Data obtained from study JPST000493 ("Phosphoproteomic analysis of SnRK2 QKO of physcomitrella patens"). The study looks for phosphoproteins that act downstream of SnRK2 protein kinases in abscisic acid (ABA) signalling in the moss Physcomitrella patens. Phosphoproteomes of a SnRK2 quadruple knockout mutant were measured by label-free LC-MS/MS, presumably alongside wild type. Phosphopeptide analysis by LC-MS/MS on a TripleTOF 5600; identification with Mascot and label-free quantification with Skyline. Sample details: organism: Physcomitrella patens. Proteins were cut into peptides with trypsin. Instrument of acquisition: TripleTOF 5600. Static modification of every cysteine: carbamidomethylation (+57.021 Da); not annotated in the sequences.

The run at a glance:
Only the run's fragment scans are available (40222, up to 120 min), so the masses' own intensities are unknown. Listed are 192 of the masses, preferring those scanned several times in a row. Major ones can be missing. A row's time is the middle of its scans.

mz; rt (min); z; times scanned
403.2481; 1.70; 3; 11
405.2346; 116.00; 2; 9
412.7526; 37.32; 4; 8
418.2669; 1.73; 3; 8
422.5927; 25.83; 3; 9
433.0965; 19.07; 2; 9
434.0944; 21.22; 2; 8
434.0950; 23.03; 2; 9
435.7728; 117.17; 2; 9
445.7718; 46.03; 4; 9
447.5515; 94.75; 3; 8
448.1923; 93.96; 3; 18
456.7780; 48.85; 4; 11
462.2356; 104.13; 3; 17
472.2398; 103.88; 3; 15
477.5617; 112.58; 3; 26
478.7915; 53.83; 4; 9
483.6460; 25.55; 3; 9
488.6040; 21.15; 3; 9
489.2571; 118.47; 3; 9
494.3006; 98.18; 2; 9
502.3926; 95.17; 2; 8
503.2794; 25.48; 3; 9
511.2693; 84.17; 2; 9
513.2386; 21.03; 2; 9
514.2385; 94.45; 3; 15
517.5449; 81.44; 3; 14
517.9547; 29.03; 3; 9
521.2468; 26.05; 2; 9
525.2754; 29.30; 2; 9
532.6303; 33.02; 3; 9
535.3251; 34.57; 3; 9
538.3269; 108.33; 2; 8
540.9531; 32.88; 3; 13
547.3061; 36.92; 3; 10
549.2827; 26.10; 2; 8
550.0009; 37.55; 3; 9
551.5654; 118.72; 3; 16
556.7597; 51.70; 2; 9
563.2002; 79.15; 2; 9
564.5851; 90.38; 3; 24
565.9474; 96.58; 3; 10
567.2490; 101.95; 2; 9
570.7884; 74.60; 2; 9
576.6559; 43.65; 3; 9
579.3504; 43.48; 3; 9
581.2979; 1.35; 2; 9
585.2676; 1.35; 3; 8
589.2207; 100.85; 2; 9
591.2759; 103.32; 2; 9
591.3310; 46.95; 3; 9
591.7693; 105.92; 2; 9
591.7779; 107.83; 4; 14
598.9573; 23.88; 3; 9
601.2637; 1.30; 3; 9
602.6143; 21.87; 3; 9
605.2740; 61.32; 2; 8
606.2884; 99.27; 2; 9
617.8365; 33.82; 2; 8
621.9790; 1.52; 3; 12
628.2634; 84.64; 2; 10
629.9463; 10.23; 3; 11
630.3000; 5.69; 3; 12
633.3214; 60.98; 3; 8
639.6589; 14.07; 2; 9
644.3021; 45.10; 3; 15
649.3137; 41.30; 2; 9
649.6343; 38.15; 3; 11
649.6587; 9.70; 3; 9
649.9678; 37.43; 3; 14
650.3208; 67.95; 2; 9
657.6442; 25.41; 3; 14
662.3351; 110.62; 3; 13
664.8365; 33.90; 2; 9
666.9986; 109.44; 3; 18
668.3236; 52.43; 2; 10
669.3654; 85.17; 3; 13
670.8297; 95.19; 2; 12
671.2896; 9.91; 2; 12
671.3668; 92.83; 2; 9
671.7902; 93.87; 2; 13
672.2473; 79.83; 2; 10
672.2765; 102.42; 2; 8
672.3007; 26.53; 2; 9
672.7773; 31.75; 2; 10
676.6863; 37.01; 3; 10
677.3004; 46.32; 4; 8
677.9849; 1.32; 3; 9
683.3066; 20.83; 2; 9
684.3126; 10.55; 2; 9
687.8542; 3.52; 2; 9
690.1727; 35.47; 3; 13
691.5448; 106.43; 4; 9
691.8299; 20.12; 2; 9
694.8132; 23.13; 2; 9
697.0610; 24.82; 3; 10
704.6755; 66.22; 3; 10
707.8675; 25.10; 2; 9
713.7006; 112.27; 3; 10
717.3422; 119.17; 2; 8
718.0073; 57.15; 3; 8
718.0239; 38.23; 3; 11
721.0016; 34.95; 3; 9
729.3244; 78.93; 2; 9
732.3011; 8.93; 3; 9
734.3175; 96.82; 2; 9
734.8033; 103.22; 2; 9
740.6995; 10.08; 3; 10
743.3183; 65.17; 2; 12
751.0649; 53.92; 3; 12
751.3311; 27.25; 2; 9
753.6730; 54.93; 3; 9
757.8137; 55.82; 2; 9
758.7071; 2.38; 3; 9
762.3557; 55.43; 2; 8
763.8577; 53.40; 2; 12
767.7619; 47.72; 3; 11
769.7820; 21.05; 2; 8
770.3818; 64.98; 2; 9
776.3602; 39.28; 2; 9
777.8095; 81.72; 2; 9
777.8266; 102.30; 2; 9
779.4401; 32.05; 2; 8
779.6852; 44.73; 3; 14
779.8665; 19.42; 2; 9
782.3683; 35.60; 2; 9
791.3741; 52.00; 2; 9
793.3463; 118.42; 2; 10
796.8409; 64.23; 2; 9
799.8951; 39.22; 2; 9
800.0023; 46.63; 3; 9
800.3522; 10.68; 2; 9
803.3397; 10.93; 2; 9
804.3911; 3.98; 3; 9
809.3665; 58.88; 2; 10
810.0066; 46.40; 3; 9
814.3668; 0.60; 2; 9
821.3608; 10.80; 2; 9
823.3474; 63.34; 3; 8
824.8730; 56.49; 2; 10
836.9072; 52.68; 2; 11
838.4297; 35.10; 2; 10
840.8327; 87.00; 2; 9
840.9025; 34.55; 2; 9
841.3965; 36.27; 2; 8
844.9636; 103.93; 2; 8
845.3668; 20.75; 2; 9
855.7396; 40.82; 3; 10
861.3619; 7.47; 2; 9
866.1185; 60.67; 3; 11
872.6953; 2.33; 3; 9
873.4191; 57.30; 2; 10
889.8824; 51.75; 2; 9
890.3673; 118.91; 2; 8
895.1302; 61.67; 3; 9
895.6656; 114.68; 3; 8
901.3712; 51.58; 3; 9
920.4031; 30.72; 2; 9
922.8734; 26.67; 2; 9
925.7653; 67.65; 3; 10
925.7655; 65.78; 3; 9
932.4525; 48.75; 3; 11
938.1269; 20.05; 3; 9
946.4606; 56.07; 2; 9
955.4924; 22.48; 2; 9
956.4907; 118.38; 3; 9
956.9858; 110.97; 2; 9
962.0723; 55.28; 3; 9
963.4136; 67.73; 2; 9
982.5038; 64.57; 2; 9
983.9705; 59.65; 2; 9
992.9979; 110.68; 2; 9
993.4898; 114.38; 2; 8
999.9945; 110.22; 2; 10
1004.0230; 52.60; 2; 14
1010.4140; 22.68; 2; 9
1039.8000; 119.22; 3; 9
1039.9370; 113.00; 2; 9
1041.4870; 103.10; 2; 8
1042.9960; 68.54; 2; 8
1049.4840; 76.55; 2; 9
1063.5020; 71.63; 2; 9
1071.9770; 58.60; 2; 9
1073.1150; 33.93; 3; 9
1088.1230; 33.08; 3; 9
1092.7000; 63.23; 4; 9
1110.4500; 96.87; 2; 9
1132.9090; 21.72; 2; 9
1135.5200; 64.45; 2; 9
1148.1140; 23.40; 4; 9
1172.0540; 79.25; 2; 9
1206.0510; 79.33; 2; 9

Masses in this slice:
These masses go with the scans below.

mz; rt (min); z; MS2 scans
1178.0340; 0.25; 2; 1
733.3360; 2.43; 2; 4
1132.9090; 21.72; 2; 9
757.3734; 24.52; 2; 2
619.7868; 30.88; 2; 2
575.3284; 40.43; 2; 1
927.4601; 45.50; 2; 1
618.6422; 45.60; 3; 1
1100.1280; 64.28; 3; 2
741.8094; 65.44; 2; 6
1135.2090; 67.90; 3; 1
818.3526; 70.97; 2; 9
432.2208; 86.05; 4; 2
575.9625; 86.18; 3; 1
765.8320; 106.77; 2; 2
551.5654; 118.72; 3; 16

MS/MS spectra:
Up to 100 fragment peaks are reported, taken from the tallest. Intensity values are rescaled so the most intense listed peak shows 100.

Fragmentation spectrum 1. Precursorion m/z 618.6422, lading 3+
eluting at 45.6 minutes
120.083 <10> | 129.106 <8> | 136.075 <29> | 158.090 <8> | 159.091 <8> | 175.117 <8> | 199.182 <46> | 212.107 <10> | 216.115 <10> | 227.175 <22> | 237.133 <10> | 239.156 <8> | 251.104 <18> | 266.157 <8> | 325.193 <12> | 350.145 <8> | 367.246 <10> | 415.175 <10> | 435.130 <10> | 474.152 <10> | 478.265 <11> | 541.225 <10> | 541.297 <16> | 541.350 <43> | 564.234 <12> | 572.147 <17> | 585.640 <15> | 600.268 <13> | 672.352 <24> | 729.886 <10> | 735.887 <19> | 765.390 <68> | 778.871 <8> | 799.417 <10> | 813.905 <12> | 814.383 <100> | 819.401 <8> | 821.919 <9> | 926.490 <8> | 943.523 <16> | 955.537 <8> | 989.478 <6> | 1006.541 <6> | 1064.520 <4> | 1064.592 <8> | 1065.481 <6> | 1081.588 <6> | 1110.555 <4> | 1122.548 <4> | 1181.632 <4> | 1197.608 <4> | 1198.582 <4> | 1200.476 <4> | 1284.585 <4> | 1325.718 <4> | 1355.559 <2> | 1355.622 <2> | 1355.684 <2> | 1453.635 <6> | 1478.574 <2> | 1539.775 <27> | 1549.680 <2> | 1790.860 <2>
Rank 1: IIADYVGS(ph)PTTDPLRR
Reliability: 0.98
Not ruled out: -
Assignments: 136.08 is Y immonium, 158.09 is y1-NH3, 175.12 is y1, 199.18 is a2, 227.18 is b2, 367.25 is internal PLR, 478.27 is y8(2+), 541.30 is y10-H3PO4(2+), 541.35 is y4, 672.35 is y12-H3PO4(2+), 765.39 is y14-H3PO4(2+), 778.87 is y13(2+), 814.38 is y14(2+), 821.92 is y15-H3PO4(2+), 955.54 is y8, 1081.59 is y10-H3PO4, 1122.55 is y9

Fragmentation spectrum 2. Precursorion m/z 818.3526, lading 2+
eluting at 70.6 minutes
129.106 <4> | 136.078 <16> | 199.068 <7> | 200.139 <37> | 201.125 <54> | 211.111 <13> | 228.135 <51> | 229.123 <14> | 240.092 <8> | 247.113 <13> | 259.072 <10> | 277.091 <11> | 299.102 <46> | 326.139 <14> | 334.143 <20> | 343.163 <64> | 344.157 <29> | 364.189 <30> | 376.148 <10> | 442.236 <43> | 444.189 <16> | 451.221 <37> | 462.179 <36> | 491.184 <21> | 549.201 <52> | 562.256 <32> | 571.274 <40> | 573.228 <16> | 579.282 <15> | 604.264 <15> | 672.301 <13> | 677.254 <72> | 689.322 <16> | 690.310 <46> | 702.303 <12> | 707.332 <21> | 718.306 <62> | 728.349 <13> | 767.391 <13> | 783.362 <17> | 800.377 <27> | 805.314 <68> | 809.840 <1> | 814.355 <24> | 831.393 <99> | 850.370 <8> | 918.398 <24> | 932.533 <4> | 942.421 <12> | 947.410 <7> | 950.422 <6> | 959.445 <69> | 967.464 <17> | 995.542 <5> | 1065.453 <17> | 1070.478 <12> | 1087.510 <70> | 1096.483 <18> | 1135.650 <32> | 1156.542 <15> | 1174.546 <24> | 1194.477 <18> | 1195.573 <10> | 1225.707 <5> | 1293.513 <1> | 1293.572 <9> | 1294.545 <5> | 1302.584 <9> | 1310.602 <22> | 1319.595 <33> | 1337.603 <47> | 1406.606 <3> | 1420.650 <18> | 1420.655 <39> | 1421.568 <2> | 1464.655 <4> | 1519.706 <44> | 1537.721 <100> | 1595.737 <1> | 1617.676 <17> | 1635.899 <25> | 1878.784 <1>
Rank 1: NLDVEM(ox)IQQSYT(ph)V
Reliability: 0.99
Not ruled out: -
Assignments: 136.08 is Y immonium, 200.14 is a2, 201.13 is y2-H3PO4, 211.11 is b2-NH3, 228.14 is b2, 299.10 is y2, 326.14 is b3-NH3, 343.16 is b3, 344.16 is internal QQS, 364.19 is y3-H3PO4, 442.24 is b4, 451.22 is y4-H3PO4, 491.18 is internal DVEM(ox), 549.20 is y4, 571.27 is b5, 579.28 is y5-H3PO4, 677.25 is y5, 690.31 is a6, 707.33 is y6-H3PO4, 718.31 is b6, 767.39 is b7-CH4SO, 805.31 is y6, 809.84 is prec-NH3(2+), 814.36 is b7-NH3, 831.39 is b7, 918.40 is y7, 942.42 is b8-NH3, 959.45 is b8, 967.46 is y8-H3PO4, 1065.45 is y8, 1070.48 is b9-NH3, 1087.51 is b9, 1096.48 is y9-H3PO4, 1156.54 is b10-H2O, 1174.55 is b10, 1194.48 is y9, 1195.57 is y10-H3PO4, 1310.60 is y11-H3PO4, 1319.60 is b11-H2O, 1337.60 is b11, 1420.65 is b12-H3PO4

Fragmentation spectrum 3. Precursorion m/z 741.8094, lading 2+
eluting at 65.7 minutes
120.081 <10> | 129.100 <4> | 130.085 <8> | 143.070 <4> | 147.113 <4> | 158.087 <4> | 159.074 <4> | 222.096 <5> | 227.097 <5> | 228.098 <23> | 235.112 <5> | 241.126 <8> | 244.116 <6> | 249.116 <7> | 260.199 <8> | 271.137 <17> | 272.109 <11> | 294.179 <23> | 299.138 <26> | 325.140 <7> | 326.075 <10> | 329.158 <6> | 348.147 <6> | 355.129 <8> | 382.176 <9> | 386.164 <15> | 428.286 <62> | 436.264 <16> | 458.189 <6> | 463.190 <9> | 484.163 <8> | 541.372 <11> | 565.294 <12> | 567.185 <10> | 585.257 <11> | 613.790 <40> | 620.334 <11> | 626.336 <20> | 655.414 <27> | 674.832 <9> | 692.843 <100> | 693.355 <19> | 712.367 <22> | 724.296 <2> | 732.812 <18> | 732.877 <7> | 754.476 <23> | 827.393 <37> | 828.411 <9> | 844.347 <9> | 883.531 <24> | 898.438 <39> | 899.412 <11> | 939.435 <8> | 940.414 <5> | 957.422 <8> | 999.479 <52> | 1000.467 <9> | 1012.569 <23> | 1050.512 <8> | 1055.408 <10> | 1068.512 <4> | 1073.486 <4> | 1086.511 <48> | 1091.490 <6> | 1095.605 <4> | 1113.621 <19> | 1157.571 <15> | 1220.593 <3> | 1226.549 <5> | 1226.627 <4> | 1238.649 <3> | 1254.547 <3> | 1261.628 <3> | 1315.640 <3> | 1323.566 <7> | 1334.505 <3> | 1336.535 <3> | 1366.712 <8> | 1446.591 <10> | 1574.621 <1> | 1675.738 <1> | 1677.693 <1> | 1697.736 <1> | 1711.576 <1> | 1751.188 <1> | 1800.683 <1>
Rank 1: SAS(ph)ASTADFEAAFK
Reliability: 0.95
Not ruled out: -
Assignments: 120.08 is F immonium, 130.09 is y1-NH3, 147.11 is y1, 159.07 is b2, 228.10 is b3-H3PO4, 294.18 is y2, 299.14 is b4-H3PO4, 326.08 is b3, 386.16 is b5-H3PO4, 436.26 is y4, 565.29 is y5, 567.19 is b6-H2O, 613.79 is y12-H3PO4(2+), 712.37 is y6, 732.81 is prec-H2O(2+), 827.39 is y7, 898.44 is y8, 999.48 is y9, 1068.51 is y10-H2O, 1086.51 is y10, 1226.55 is y12-H3PO4, 1336.54 is b13

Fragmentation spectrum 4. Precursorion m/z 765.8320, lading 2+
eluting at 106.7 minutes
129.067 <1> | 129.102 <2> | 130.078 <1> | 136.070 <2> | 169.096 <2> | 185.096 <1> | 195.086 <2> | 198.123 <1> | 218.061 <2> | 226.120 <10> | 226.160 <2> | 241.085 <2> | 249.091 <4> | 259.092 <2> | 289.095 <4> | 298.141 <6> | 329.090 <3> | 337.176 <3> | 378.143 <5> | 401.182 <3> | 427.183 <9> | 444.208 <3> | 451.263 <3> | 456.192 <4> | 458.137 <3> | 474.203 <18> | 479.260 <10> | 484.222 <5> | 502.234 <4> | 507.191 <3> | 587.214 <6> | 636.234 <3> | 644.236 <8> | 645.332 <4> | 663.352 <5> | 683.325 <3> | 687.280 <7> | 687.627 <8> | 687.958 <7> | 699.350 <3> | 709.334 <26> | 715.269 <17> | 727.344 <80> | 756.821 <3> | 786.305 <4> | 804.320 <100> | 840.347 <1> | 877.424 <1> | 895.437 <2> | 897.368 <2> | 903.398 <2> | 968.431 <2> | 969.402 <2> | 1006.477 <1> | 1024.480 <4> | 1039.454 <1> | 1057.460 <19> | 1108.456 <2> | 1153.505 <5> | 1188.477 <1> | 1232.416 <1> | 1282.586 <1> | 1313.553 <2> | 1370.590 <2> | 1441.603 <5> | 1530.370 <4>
Rank 1: M(ox)TPQPGVPAEECGAA
Reliability: 0.99
Not ruled out: -
Assignments: 129.07 is internal GA, 169.10 is internal PA, 198.12 is internal PQ-CO, 218.06 is internal CG, 226.12 is internal PQ, 249.09 is b2, 259.09 is internal EE, 289.10 is internal CGA, 298.14 is internal PAE, 378.14 is y4, 427.18 is internal PAEE, 456.19 is b4-H2O, 474.20 is b4, 479.26 is internal PQPGV, 507.19 is y5, 587.21 is internal PAEEC, 636.23 is y6, 644.24 is internal PAEECG, 663.35 is b7-CH4SO, 699.35 is a7, 709.33 is b7-H2O, 727.34 is b7, 756.82 is prec-H2O(2+), 786.31 is y8-H2O, 804.32 is y8, 877.42 is b9-H2O, 895.44 is b9, 903.40 is y9, 1006.48 is b10-H2O, 1024.48 is b10, 1039.45 is y11-H2O, 1057.46 is y11, 1153.51 is b11, 1282.59 is y13, 1313.55 is b12, 1370.59 is b13, 1441.60 is b14

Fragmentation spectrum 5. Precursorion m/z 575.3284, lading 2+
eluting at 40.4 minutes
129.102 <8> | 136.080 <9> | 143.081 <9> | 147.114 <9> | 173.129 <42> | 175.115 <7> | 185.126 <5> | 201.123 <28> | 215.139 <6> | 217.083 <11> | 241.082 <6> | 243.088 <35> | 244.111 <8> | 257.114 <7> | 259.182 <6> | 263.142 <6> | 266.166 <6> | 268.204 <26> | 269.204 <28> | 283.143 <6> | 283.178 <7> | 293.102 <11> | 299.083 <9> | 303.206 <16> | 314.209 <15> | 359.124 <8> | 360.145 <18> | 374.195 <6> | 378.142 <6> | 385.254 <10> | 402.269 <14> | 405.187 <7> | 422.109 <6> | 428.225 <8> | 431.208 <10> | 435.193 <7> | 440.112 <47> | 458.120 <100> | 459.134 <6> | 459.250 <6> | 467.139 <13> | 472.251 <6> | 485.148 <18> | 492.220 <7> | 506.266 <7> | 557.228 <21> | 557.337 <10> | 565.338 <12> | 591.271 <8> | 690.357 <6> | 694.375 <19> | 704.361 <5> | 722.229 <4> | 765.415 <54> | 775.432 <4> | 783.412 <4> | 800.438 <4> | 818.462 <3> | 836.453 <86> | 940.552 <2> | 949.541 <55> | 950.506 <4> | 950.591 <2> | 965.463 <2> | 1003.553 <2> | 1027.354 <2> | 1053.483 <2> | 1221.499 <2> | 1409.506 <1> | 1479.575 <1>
Rank 1: SLIAAEYVGVK
Reliability: 0.99
Not ruled out: -
Assignments: 129.10 is y1-H2O, 147.11 is y1, 173.13 is a2, 201.12 is b2, 303.21 is y3, 314.21 is b3, 385.25 is b4, 402.27 is y4, 435.19 is internal AAEY, 565.34 is y5, 694.38 is y6, 765.42 is y7, 836.45 is y8, 949.54 is y9, 1003.55 is b10

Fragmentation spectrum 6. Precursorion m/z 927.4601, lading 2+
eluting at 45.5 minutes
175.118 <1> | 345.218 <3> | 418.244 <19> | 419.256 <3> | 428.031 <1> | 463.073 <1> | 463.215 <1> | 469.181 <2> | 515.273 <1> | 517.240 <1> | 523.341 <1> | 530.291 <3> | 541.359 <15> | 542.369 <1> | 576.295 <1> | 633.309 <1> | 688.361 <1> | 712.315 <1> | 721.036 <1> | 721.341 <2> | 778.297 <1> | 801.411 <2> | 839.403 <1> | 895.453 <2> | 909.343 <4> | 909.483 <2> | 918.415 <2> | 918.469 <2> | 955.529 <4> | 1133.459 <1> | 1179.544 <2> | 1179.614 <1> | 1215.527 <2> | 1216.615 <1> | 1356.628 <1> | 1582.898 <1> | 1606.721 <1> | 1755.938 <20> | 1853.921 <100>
The same neutral mass as scan 1, at another charge and at about the same time. The peaks in common include scan 1's y1, y4 and y8.
Rank 1: IIADYVGS(ph)PTTDPLRR
Reliability: 0.90
Not ruled out: -
Assignments: 175.12 is y1, 523.34 is y4-H2O, 541.36 is y4, 576.30 is b5, 721.34 is y12(2+), 801.41 is b8-H3PO4, 955.53 is y8, 1179.54 is y10

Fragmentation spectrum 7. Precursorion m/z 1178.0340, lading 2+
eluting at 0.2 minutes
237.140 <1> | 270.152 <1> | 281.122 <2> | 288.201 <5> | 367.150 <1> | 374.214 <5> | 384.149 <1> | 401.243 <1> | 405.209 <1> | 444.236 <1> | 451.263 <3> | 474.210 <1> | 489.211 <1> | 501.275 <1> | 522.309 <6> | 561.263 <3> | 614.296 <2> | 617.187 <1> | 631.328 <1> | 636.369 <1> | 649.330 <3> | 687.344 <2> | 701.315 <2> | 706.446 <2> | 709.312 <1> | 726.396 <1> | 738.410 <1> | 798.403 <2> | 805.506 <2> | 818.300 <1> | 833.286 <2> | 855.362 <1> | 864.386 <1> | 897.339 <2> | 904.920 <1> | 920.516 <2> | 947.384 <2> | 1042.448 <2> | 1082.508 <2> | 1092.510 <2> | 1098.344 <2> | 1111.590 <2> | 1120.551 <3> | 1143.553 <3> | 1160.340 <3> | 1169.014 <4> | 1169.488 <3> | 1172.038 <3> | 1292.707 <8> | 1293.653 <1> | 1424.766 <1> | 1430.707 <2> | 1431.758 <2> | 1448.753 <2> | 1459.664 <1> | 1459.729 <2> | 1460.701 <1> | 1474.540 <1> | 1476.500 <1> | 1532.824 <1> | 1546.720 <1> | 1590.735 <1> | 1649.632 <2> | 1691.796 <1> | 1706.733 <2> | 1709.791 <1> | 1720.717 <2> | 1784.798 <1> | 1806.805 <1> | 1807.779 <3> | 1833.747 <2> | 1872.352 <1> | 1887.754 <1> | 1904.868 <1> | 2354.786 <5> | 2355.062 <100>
Rank 1: ASLFETCSS(ph)PSSTDVALAYIR
Reliability: 0.40
Not ruled out: ASLFETCSSPSS(ph)TDVALAYIR (confidence 0.25); ASLFETCSSPSST(ph)DVALAYIR (confidence 0.15); ASLFETCSSPS(ph)STDVALAYIR (confidence 0.15)
Assignments, taking the likeliest candidate: 288.20 is y2, 451.26 is y3, 522.31 is y4, 920.52 is y8, 1042.45 is y18(2+), 1169.01 is prec-H2O(2+), 1459.66 is y13, 1546.72 is y14, 1649.63 is b15, 1706.73 is y15, 1709.79 is y16-H3PO4, 1806.81 is b18-H3PO4, 1807.78 is y16, 1833.75 is b17

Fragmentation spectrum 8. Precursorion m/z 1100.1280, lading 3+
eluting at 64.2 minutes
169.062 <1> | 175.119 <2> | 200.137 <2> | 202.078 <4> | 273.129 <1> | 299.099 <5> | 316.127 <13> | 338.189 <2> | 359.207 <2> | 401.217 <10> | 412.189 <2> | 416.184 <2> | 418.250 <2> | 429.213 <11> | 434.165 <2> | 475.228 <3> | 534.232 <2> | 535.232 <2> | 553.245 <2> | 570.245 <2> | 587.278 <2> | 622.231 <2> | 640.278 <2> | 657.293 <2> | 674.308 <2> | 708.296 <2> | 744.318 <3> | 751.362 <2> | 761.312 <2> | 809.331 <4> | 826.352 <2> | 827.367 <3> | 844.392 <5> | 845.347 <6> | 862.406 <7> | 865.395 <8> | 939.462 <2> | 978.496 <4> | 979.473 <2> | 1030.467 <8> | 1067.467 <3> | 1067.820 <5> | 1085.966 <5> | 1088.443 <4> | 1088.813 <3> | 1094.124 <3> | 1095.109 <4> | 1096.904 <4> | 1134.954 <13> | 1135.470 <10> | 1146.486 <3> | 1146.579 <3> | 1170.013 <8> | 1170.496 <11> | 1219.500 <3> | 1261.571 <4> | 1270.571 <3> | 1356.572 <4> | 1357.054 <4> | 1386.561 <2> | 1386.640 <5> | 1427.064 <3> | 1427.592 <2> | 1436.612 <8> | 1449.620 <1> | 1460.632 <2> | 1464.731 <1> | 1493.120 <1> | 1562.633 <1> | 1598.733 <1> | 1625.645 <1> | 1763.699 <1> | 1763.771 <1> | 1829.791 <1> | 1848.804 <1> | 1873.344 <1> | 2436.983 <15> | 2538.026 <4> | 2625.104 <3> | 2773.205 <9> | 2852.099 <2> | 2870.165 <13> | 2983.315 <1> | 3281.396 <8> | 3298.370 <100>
Rank 1: SNNIGTSSTPAPYM(ox)EGNSDDVS(ph)LNFEHYR
Reliability: 0.75
Not ruled out: SNNIGTSSTPAPYM(ox)EGNS(ph)DDVSLNFEHYR (confidence 0.25)
Assignments, taking the likeliest candidate: 175.12 is y1, 202.08 is b2, 299.10 is b3-NH3, 316.13 is b3, 401.22 is a4, 412.19 is b4-NH3, 429.21 is b4, 570.25 is b6-NH3, 587.28 is b6, 657.29 is b7-NH3, 674.31 is b7, 744.32 is b8-NH3, 751.36 is y5, 844.39 is b9-H2O, 845.35 is b9-NH3, 862.41 is b9, 865.40 is y6, 978.50 is y7, 1030.47 is b11, 1067.47 is prec-H3PO4(3+), 1085.97 is y18-H3PO4(2+), 1094.12 is prec-H2O(3+), 1134.95 is y18(2+), 1146.58 is y9-H3PO4, 1170.01 is y20-H3PO4(2+), 1356.57 is y23(2+), 1427.06 is y25-NH3(2+), 1562.63 is b28(2+), 1763.77 is y15-H3PO4, 2436.98 is y20, 2538.03 is y21, 2625.10 is y22, 2852.10 is y25-H2O, 2870.17 is y25, 3298.37 is prec

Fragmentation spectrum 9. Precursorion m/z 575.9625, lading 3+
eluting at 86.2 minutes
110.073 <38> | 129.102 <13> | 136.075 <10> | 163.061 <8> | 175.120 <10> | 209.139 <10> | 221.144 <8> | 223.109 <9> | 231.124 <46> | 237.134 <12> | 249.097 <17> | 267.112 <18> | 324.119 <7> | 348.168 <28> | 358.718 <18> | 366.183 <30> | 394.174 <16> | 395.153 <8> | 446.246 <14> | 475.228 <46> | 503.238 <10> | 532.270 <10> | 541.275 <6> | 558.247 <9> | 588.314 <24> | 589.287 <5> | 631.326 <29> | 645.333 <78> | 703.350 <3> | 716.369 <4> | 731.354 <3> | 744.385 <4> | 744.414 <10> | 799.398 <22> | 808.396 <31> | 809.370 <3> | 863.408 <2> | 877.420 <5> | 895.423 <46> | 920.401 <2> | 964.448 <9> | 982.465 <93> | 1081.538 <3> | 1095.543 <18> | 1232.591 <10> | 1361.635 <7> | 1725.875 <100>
Rank 1: KHVEHISSYGLGNER
Reliability: 0.99
Not ruled out: -
Assignments: 110.07 is H immonium, 136.08 is Y immonium, 175.12 is y1, 209.14 is internal HV-CO, 237.13 is internal HV, 475.23 is y4, 503.24 is internal HVEH, 532.27 is b9-H2O(2+), 541.28 is b9(2+), 588.31 is y5, 631.33 is b5, 645.33 is y6, 703.35 is b13-NH3(2+), 744.41 is b6, 799.40 is y14(2+), 808.40 is y7, 877.42 is y8-H2O, 895.42 is y8, 964.45 is y9-H2O, 982.47 is y9, 1081.54 is b9, 1095.54 is y10, 1232.59 is y11, 1361.64 is y12, 1725.88 is prec

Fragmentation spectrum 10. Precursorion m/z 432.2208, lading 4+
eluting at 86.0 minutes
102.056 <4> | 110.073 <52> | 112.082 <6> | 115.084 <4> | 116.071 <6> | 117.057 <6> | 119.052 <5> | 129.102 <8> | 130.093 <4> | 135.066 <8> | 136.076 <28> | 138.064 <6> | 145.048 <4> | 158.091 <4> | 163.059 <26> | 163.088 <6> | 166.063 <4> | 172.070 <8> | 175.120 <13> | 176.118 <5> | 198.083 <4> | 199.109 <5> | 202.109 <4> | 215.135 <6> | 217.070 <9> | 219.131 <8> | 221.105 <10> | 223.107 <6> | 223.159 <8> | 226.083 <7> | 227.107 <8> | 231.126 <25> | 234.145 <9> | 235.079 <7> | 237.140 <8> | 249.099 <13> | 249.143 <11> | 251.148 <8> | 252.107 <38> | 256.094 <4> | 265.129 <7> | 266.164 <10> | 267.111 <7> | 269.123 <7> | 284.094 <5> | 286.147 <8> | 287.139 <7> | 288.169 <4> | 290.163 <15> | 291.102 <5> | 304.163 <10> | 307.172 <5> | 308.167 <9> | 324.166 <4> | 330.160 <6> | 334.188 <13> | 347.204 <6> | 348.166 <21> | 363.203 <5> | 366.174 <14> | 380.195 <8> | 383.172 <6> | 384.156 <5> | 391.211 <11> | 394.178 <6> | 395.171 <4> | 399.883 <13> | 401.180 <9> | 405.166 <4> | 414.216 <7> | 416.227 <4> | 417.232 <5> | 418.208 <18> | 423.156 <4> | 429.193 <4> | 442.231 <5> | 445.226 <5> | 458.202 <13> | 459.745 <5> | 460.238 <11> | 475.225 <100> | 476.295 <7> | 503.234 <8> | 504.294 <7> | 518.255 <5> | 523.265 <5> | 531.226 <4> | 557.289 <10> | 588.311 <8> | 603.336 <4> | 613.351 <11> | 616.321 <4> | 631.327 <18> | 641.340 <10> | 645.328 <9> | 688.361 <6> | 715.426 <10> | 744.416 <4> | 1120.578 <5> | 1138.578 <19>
The same neutral mass as scan 9, in a different charge state and at about the same time. Shared peaks include that scan's b5, b6, y1, y4, y5 and y6.
Rank 1: KHVEHISSYGLGNER
Reliability: 0.99
Not ruled out: -
Assignments: 102.06 is E immonium, 110.07 is H immonium, 136.08 is Y immonium, 158.09 is y1-NH3, 175.12 is y1, 266.16 is b2, 286.15 is y2-H2O, 287.14 is y2-NH3, 304.16 is y2, 380.20 is b10(3+), 401.18 is y3-NH3, 416.23 is b7(2+), 418.21 is y3, 458.20 is y4-NH3, 459.75 is b8(2+), 475.23 is y4, 503.23 is internal HVEH, 588.31 is y5, 603.34 is a5, 631.33 is b5, 645.33 is y6, 744.42 is b6, 1138.58 is b10

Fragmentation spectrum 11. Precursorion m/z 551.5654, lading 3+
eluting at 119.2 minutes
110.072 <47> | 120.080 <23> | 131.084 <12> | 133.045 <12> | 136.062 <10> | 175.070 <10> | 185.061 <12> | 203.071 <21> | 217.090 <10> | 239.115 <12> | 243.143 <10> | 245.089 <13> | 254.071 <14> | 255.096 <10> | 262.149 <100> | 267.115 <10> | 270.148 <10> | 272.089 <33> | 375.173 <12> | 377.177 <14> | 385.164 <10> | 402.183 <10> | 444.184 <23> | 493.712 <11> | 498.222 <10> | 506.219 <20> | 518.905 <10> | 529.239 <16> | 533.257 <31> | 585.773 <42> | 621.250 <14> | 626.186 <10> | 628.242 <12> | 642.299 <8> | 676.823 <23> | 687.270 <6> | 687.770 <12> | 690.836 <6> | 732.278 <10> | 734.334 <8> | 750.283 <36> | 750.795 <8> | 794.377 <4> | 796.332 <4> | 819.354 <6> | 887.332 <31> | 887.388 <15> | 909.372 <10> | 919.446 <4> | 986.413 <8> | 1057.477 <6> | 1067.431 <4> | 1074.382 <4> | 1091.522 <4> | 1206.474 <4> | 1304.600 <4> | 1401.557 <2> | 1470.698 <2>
Rank 1: SDS(ph)LLAVHEDEDSR
Reliability: 0.95
Not ruled out: -
Assignments: 110.07 is H immonium, 175.07 is a2, 262.15 is y2, 272.09 is b3-H3PO4, 377.18 is y3, 385.16 is b4-H3PO4, 444.18 is y7(2+), 493.71 is y8(2+), 506.22 is y4, 518.91 is prec-H3PO4(3+), 529.24 is y9(2+), 585.77 is y10(2+), 621.25 is y5, 676.82 is y12-H3PO4(2+), 687.27 is b12-H2O(2+), 732.28 is y6-H2O, 734.33 is y13-H3PO4(2+), 750.28 is y6, 887.33 is y7, 986.41 is y8

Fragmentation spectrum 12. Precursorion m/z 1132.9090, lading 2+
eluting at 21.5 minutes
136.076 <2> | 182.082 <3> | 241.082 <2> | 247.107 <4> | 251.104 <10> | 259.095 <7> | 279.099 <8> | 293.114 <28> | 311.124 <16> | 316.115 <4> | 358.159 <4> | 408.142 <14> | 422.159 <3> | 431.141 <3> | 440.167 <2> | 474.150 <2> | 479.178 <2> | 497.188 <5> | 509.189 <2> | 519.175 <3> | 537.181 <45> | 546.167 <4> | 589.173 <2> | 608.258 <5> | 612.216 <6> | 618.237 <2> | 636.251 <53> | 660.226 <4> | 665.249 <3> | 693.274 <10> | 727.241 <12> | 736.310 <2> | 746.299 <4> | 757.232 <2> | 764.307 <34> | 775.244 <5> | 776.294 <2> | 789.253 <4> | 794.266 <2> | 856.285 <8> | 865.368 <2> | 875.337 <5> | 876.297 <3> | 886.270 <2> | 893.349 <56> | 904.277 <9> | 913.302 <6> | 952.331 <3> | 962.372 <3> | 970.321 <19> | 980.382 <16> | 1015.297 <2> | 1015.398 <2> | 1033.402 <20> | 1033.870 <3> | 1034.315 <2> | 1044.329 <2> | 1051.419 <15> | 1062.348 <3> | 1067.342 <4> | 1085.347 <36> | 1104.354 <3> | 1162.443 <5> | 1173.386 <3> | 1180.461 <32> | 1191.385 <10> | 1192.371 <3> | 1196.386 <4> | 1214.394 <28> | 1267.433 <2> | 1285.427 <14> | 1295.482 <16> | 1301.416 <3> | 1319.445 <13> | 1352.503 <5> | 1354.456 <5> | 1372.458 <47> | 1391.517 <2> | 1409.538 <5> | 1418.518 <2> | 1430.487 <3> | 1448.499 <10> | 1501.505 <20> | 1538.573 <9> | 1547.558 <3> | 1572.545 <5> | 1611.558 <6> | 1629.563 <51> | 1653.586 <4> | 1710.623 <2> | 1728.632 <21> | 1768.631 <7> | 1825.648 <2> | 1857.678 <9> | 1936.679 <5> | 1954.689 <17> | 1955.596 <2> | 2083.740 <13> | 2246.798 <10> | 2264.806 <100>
Rank 1: DYEEVGAESAEDGGEDDGEEY
Reliability: 0.99
Not ruled out: -
Assignments: 136.08 is Y immonium, 182.08 is y1, 251.10 is a2, 279.10 is b2, 293.11 is y2-H2O, 311.12 is y2, 316.12 is internal AED, 358.16 is internal EEV, 408.14 is b3, 422.16 is y3-H2O, 431.14 is internal DGEE, 440.17 is y3, 479.18 is y4-H2O, 497.19 is y4, 509.19 is a4, 519.18 is b4-H2O, 537.18 is b4, 608.26 is a5, 612.22 is y5, 618.24 is b5-H2O, 636.25 is b5, 693.27 is b6, 727.24 is y6, 736.31 is a7, 746.30 is b7-H2O, 764.31 is b7, 856.29 is y7, 875.34 is b8-H2O, 893.35 is b8, 913.30 is y8, 962.37 is b9-H2O, 970.32 is y9, 980.38 is b9, 1033.40 is b10-H2O, 1051.42 is b10, 1067.34 is y10-H2O, 1085.35 is y10, 1162.44 is b11-H2O, 1180.46 is b11, 1196.39 is y11-H2O, 1214.39 is y11, 1267.43 is y12-H2O, 1285.43 is y12, 1295.48 is b12, 1352.50 is b13, 1354.46 is y13-H2O, 1372.46 is y13, 1391.52 is b14-H2O, 1409.54 is b14, 1501.51 is y14, 1538.57 is b15, 1572.55 is y15, 1611.56 is y16-H2O, 1629.56 is y16, 1653.59 is b16, 1710.62 is y17-H2O, 1728.63 is y17, 1768.63 is b17, 1825.65 is b18, 1857.68 is y18, 1936.68 is b19-H2O, 1954.69 is b19, 2083.74 is b20, 2264.81 is prec

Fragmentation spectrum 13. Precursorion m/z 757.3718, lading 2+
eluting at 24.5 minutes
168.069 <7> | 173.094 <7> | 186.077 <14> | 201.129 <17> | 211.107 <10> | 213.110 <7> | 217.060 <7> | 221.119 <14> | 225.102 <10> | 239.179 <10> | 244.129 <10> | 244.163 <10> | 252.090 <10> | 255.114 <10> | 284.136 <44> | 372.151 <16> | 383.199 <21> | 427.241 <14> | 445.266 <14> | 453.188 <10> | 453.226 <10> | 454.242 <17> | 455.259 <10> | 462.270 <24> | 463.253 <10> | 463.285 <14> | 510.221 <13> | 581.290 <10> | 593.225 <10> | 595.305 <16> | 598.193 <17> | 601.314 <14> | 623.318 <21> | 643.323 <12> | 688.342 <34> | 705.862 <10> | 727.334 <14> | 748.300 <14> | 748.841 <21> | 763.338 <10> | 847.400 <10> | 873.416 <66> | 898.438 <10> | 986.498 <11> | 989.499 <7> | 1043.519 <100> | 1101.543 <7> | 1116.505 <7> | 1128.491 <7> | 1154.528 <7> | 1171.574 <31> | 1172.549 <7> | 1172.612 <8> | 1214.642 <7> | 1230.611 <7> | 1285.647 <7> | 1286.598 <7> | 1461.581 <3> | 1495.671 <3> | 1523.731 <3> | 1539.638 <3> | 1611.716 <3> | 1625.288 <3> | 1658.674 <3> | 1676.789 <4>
Rank 1: EVNGAGINASFAVHQ
Reliability: 0.99
Not ruled out: -
Assignments: 211.11 is b2-H2O, 284.14 is y2, 383.20 is y3, 454.24 is y4, 510.22 is b6-H2O, 601.31 is y5, 623.32 is b7-H2O, 643.32 is y13(2+), 688.34 is y6, 873.42 is y8, 986.50 is y9, 1043.52 is y10, 1171.57 is y12, 1230.61 is b13, 1285.65 is y13

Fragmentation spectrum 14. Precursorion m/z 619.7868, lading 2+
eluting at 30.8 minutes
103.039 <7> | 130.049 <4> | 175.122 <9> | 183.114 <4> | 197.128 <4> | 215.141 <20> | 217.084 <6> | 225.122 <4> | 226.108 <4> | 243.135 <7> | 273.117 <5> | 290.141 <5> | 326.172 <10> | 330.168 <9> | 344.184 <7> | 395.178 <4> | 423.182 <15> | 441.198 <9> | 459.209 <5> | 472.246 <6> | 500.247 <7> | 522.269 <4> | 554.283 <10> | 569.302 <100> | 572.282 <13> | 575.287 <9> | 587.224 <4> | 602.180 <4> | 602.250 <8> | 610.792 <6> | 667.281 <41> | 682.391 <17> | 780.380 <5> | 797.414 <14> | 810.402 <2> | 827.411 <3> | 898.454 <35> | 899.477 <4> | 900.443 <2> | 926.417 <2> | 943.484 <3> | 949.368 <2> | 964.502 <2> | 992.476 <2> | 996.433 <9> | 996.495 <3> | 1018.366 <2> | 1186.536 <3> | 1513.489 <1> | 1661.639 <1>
Rank 1: ELTDIPS(ph)IDR
Reliability: 0.99
Not ruled out: -
Assignments: 175.12 is y1, 215.14 is a2, 217.08 is internal TD, 225.12 is b2-H2O, 243.14 is b2, 273.12 is y2-NH3, 290.14 is y2, 326.17 is b3-H2O, 330.17 is internal LTD, 344.18 is b3, 441.20 is b4-H2O, 459.21 is b4, 472.25 is y4-H3PO4, 554.28 is b5-H2O, 569.30 is y5-H3PO4, 572.28 is b5, 610.79 is prec-H2O(2+), 667.28 is y5, 682.39 is y6-H3PO4, 780.38 is y6, 797.41 is y7-H3PO4, 898.45 is y8-H3PO4, 996.43 is y8

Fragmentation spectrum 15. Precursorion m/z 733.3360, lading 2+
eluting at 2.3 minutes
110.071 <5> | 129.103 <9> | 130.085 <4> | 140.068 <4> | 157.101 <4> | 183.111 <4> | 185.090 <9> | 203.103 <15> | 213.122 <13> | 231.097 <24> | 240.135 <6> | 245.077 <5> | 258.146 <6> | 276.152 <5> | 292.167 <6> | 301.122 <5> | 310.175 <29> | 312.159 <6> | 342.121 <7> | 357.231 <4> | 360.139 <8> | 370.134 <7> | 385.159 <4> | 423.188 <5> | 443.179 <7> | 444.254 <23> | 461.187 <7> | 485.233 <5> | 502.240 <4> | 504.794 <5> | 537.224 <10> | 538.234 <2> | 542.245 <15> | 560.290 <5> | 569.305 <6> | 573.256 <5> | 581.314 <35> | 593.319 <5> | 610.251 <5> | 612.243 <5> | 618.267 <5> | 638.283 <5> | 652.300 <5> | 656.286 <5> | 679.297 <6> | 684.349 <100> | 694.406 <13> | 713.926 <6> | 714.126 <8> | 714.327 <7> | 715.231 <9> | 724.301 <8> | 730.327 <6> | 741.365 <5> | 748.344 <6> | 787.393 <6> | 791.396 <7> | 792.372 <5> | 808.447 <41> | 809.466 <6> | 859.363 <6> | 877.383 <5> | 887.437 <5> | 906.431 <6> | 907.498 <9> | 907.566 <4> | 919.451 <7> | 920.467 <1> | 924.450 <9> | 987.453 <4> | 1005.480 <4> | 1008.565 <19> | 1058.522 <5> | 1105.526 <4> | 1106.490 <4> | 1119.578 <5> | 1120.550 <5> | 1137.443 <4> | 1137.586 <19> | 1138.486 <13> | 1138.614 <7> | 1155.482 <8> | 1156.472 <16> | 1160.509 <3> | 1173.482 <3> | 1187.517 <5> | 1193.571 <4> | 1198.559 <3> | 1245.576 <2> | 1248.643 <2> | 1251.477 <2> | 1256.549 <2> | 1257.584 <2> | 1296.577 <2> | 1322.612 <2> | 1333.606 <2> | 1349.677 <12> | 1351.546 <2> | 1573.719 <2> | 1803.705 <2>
Rank 1: TEETVNLHSLS(ph)R
Reliability: 0.95
Not ruled out: -
Assignments: 110.07 is H immonium, 203.10 is a2, 231.10 is b2, 342.12 is y2, 357.23 is y3-H3PO4, 360.14 is b3, 443.18 is b4-H2O, 444.25 is y4-H3PO4, 461.19 is b4, 542.25 is b5-H2O, 569.31 is y10-H3PO4(2+), 581.31 is y5-H3PO4, 656.29 is b6-H2O, 679.30 is y5, 684.35 is prec-H3PO4(2+), 694.41 is y6-H3PO4, 787.39 is b7, 792.37 is y6, 808.45 is y7-H3PO4, 906.43 is y7, 907.50 is y8-H3PO4, 924.45 is b8, 1005.48 is y8, 1008.57 is y9-H3PO4, 1137.59 is y10-H3PO4, 1193.57 is b11-H3PO4

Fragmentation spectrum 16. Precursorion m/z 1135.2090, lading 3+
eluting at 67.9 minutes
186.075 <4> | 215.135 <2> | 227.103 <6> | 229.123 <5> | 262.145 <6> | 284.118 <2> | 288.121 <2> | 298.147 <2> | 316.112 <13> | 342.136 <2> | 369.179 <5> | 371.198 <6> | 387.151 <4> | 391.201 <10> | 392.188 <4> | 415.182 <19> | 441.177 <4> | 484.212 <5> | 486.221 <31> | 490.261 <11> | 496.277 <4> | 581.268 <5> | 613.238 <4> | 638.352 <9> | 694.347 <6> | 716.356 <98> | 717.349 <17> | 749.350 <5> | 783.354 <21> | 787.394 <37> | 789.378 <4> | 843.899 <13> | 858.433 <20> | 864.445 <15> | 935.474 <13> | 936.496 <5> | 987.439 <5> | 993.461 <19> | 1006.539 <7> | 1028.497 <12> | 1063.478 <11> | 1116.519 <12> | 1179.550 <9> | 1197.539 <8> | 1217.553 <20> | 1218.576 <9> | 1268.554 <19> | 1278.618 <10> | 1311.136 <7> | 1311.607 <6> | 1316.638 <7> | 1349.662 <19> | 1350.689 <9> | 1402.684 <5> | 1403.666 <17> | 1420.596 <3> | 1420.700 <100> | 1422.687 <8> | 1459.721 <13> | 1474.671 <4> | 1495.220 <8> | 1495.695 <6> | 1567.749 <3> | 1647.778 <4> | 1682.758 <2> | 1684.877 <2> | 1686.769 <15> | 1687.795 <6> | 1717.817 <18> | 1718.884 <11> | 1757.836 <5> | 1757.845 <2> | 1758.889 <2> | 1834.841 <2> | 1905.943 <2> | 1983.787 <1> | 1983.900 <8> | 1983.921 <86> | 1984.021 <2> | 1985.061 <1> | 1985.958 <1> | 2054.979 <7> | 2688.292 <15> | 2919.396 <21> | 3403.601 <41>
Rank 1: DAEVAPEAPVAEVAAPEAPDASVTEEAAPEVESR
Reliability: 0.99
Not ruled out: -
Assignments: 227.10 is internal PE, 288.12 is a3, 316.11 is b3, 369.18 is internal APEA, 391.20 is y3, 415.18 is b4, 486.22 is b5, 490.26 is y4, 496.28 is internal PVAEV, 716.36 is y6, 783.35 is b8, 787.39 is y7, 843.90 is y16(2+), 858.43 is y8, 1063.48 is y21(2+), 1116.52 is y10, 1179.55 is b12, 1217.55 is y11, 1278.62 is b13, 1311.14 is y26(2+), 1316.64 is y12, 1349.66 is b14, 1402.68 is b15-H2O, 1403.67 is y13, 1420.70 is b15, 1459.72 is y29(2+), 1495.22 is y30(2+), 1686.77 is y16, 1717.82 is b18, 1757.84 is y17, 1983.92 is y19, 2054.98 is y20, 2688.29 is b28, 3403.60 is prec

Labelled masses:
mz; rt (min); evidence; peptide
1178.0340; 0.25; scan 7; ASLFETCSS(ph)PSSTDVALAYIR (site uncertain)
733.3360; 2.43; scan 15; TEETVNLHSLS(ph)R
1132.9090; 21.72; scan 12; DYEEVGAESAEDGGEDDGEEY
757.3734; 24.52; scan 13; EVNGAGINASFAVHQ
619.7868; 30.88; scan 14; ELTDIPS(ph)IDR
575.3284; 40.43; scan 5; SLIAAEYVGVK
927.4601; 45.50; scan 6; IIADYVGS(ph)PTTDPLRR
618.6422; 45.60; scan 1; IIADYVGS(ph)PTTDPLRR
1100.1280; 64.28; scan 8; SNNIGTSSTPAPYM(ox)EGNSDDVS(ph)LNFEHYR (site uncertain)
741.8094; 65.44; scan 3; SAS(ph)ASTADFEAAFK
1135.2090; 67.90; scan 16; DAEVAPEAPVAEVAAPEAPDASVTEEAAPEVESR
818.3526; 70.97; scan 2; NLDVEM(ox)IQQSYT(ph)V
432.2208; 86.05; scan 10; KHVEHISSYGLGNER
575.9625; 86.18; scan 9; KHVEHISSYGLGNER
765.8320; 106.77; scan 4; M(ox)TPQPGVPAEECGAA
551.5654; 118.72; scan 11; SDS(ph)LLAVHEDEDSR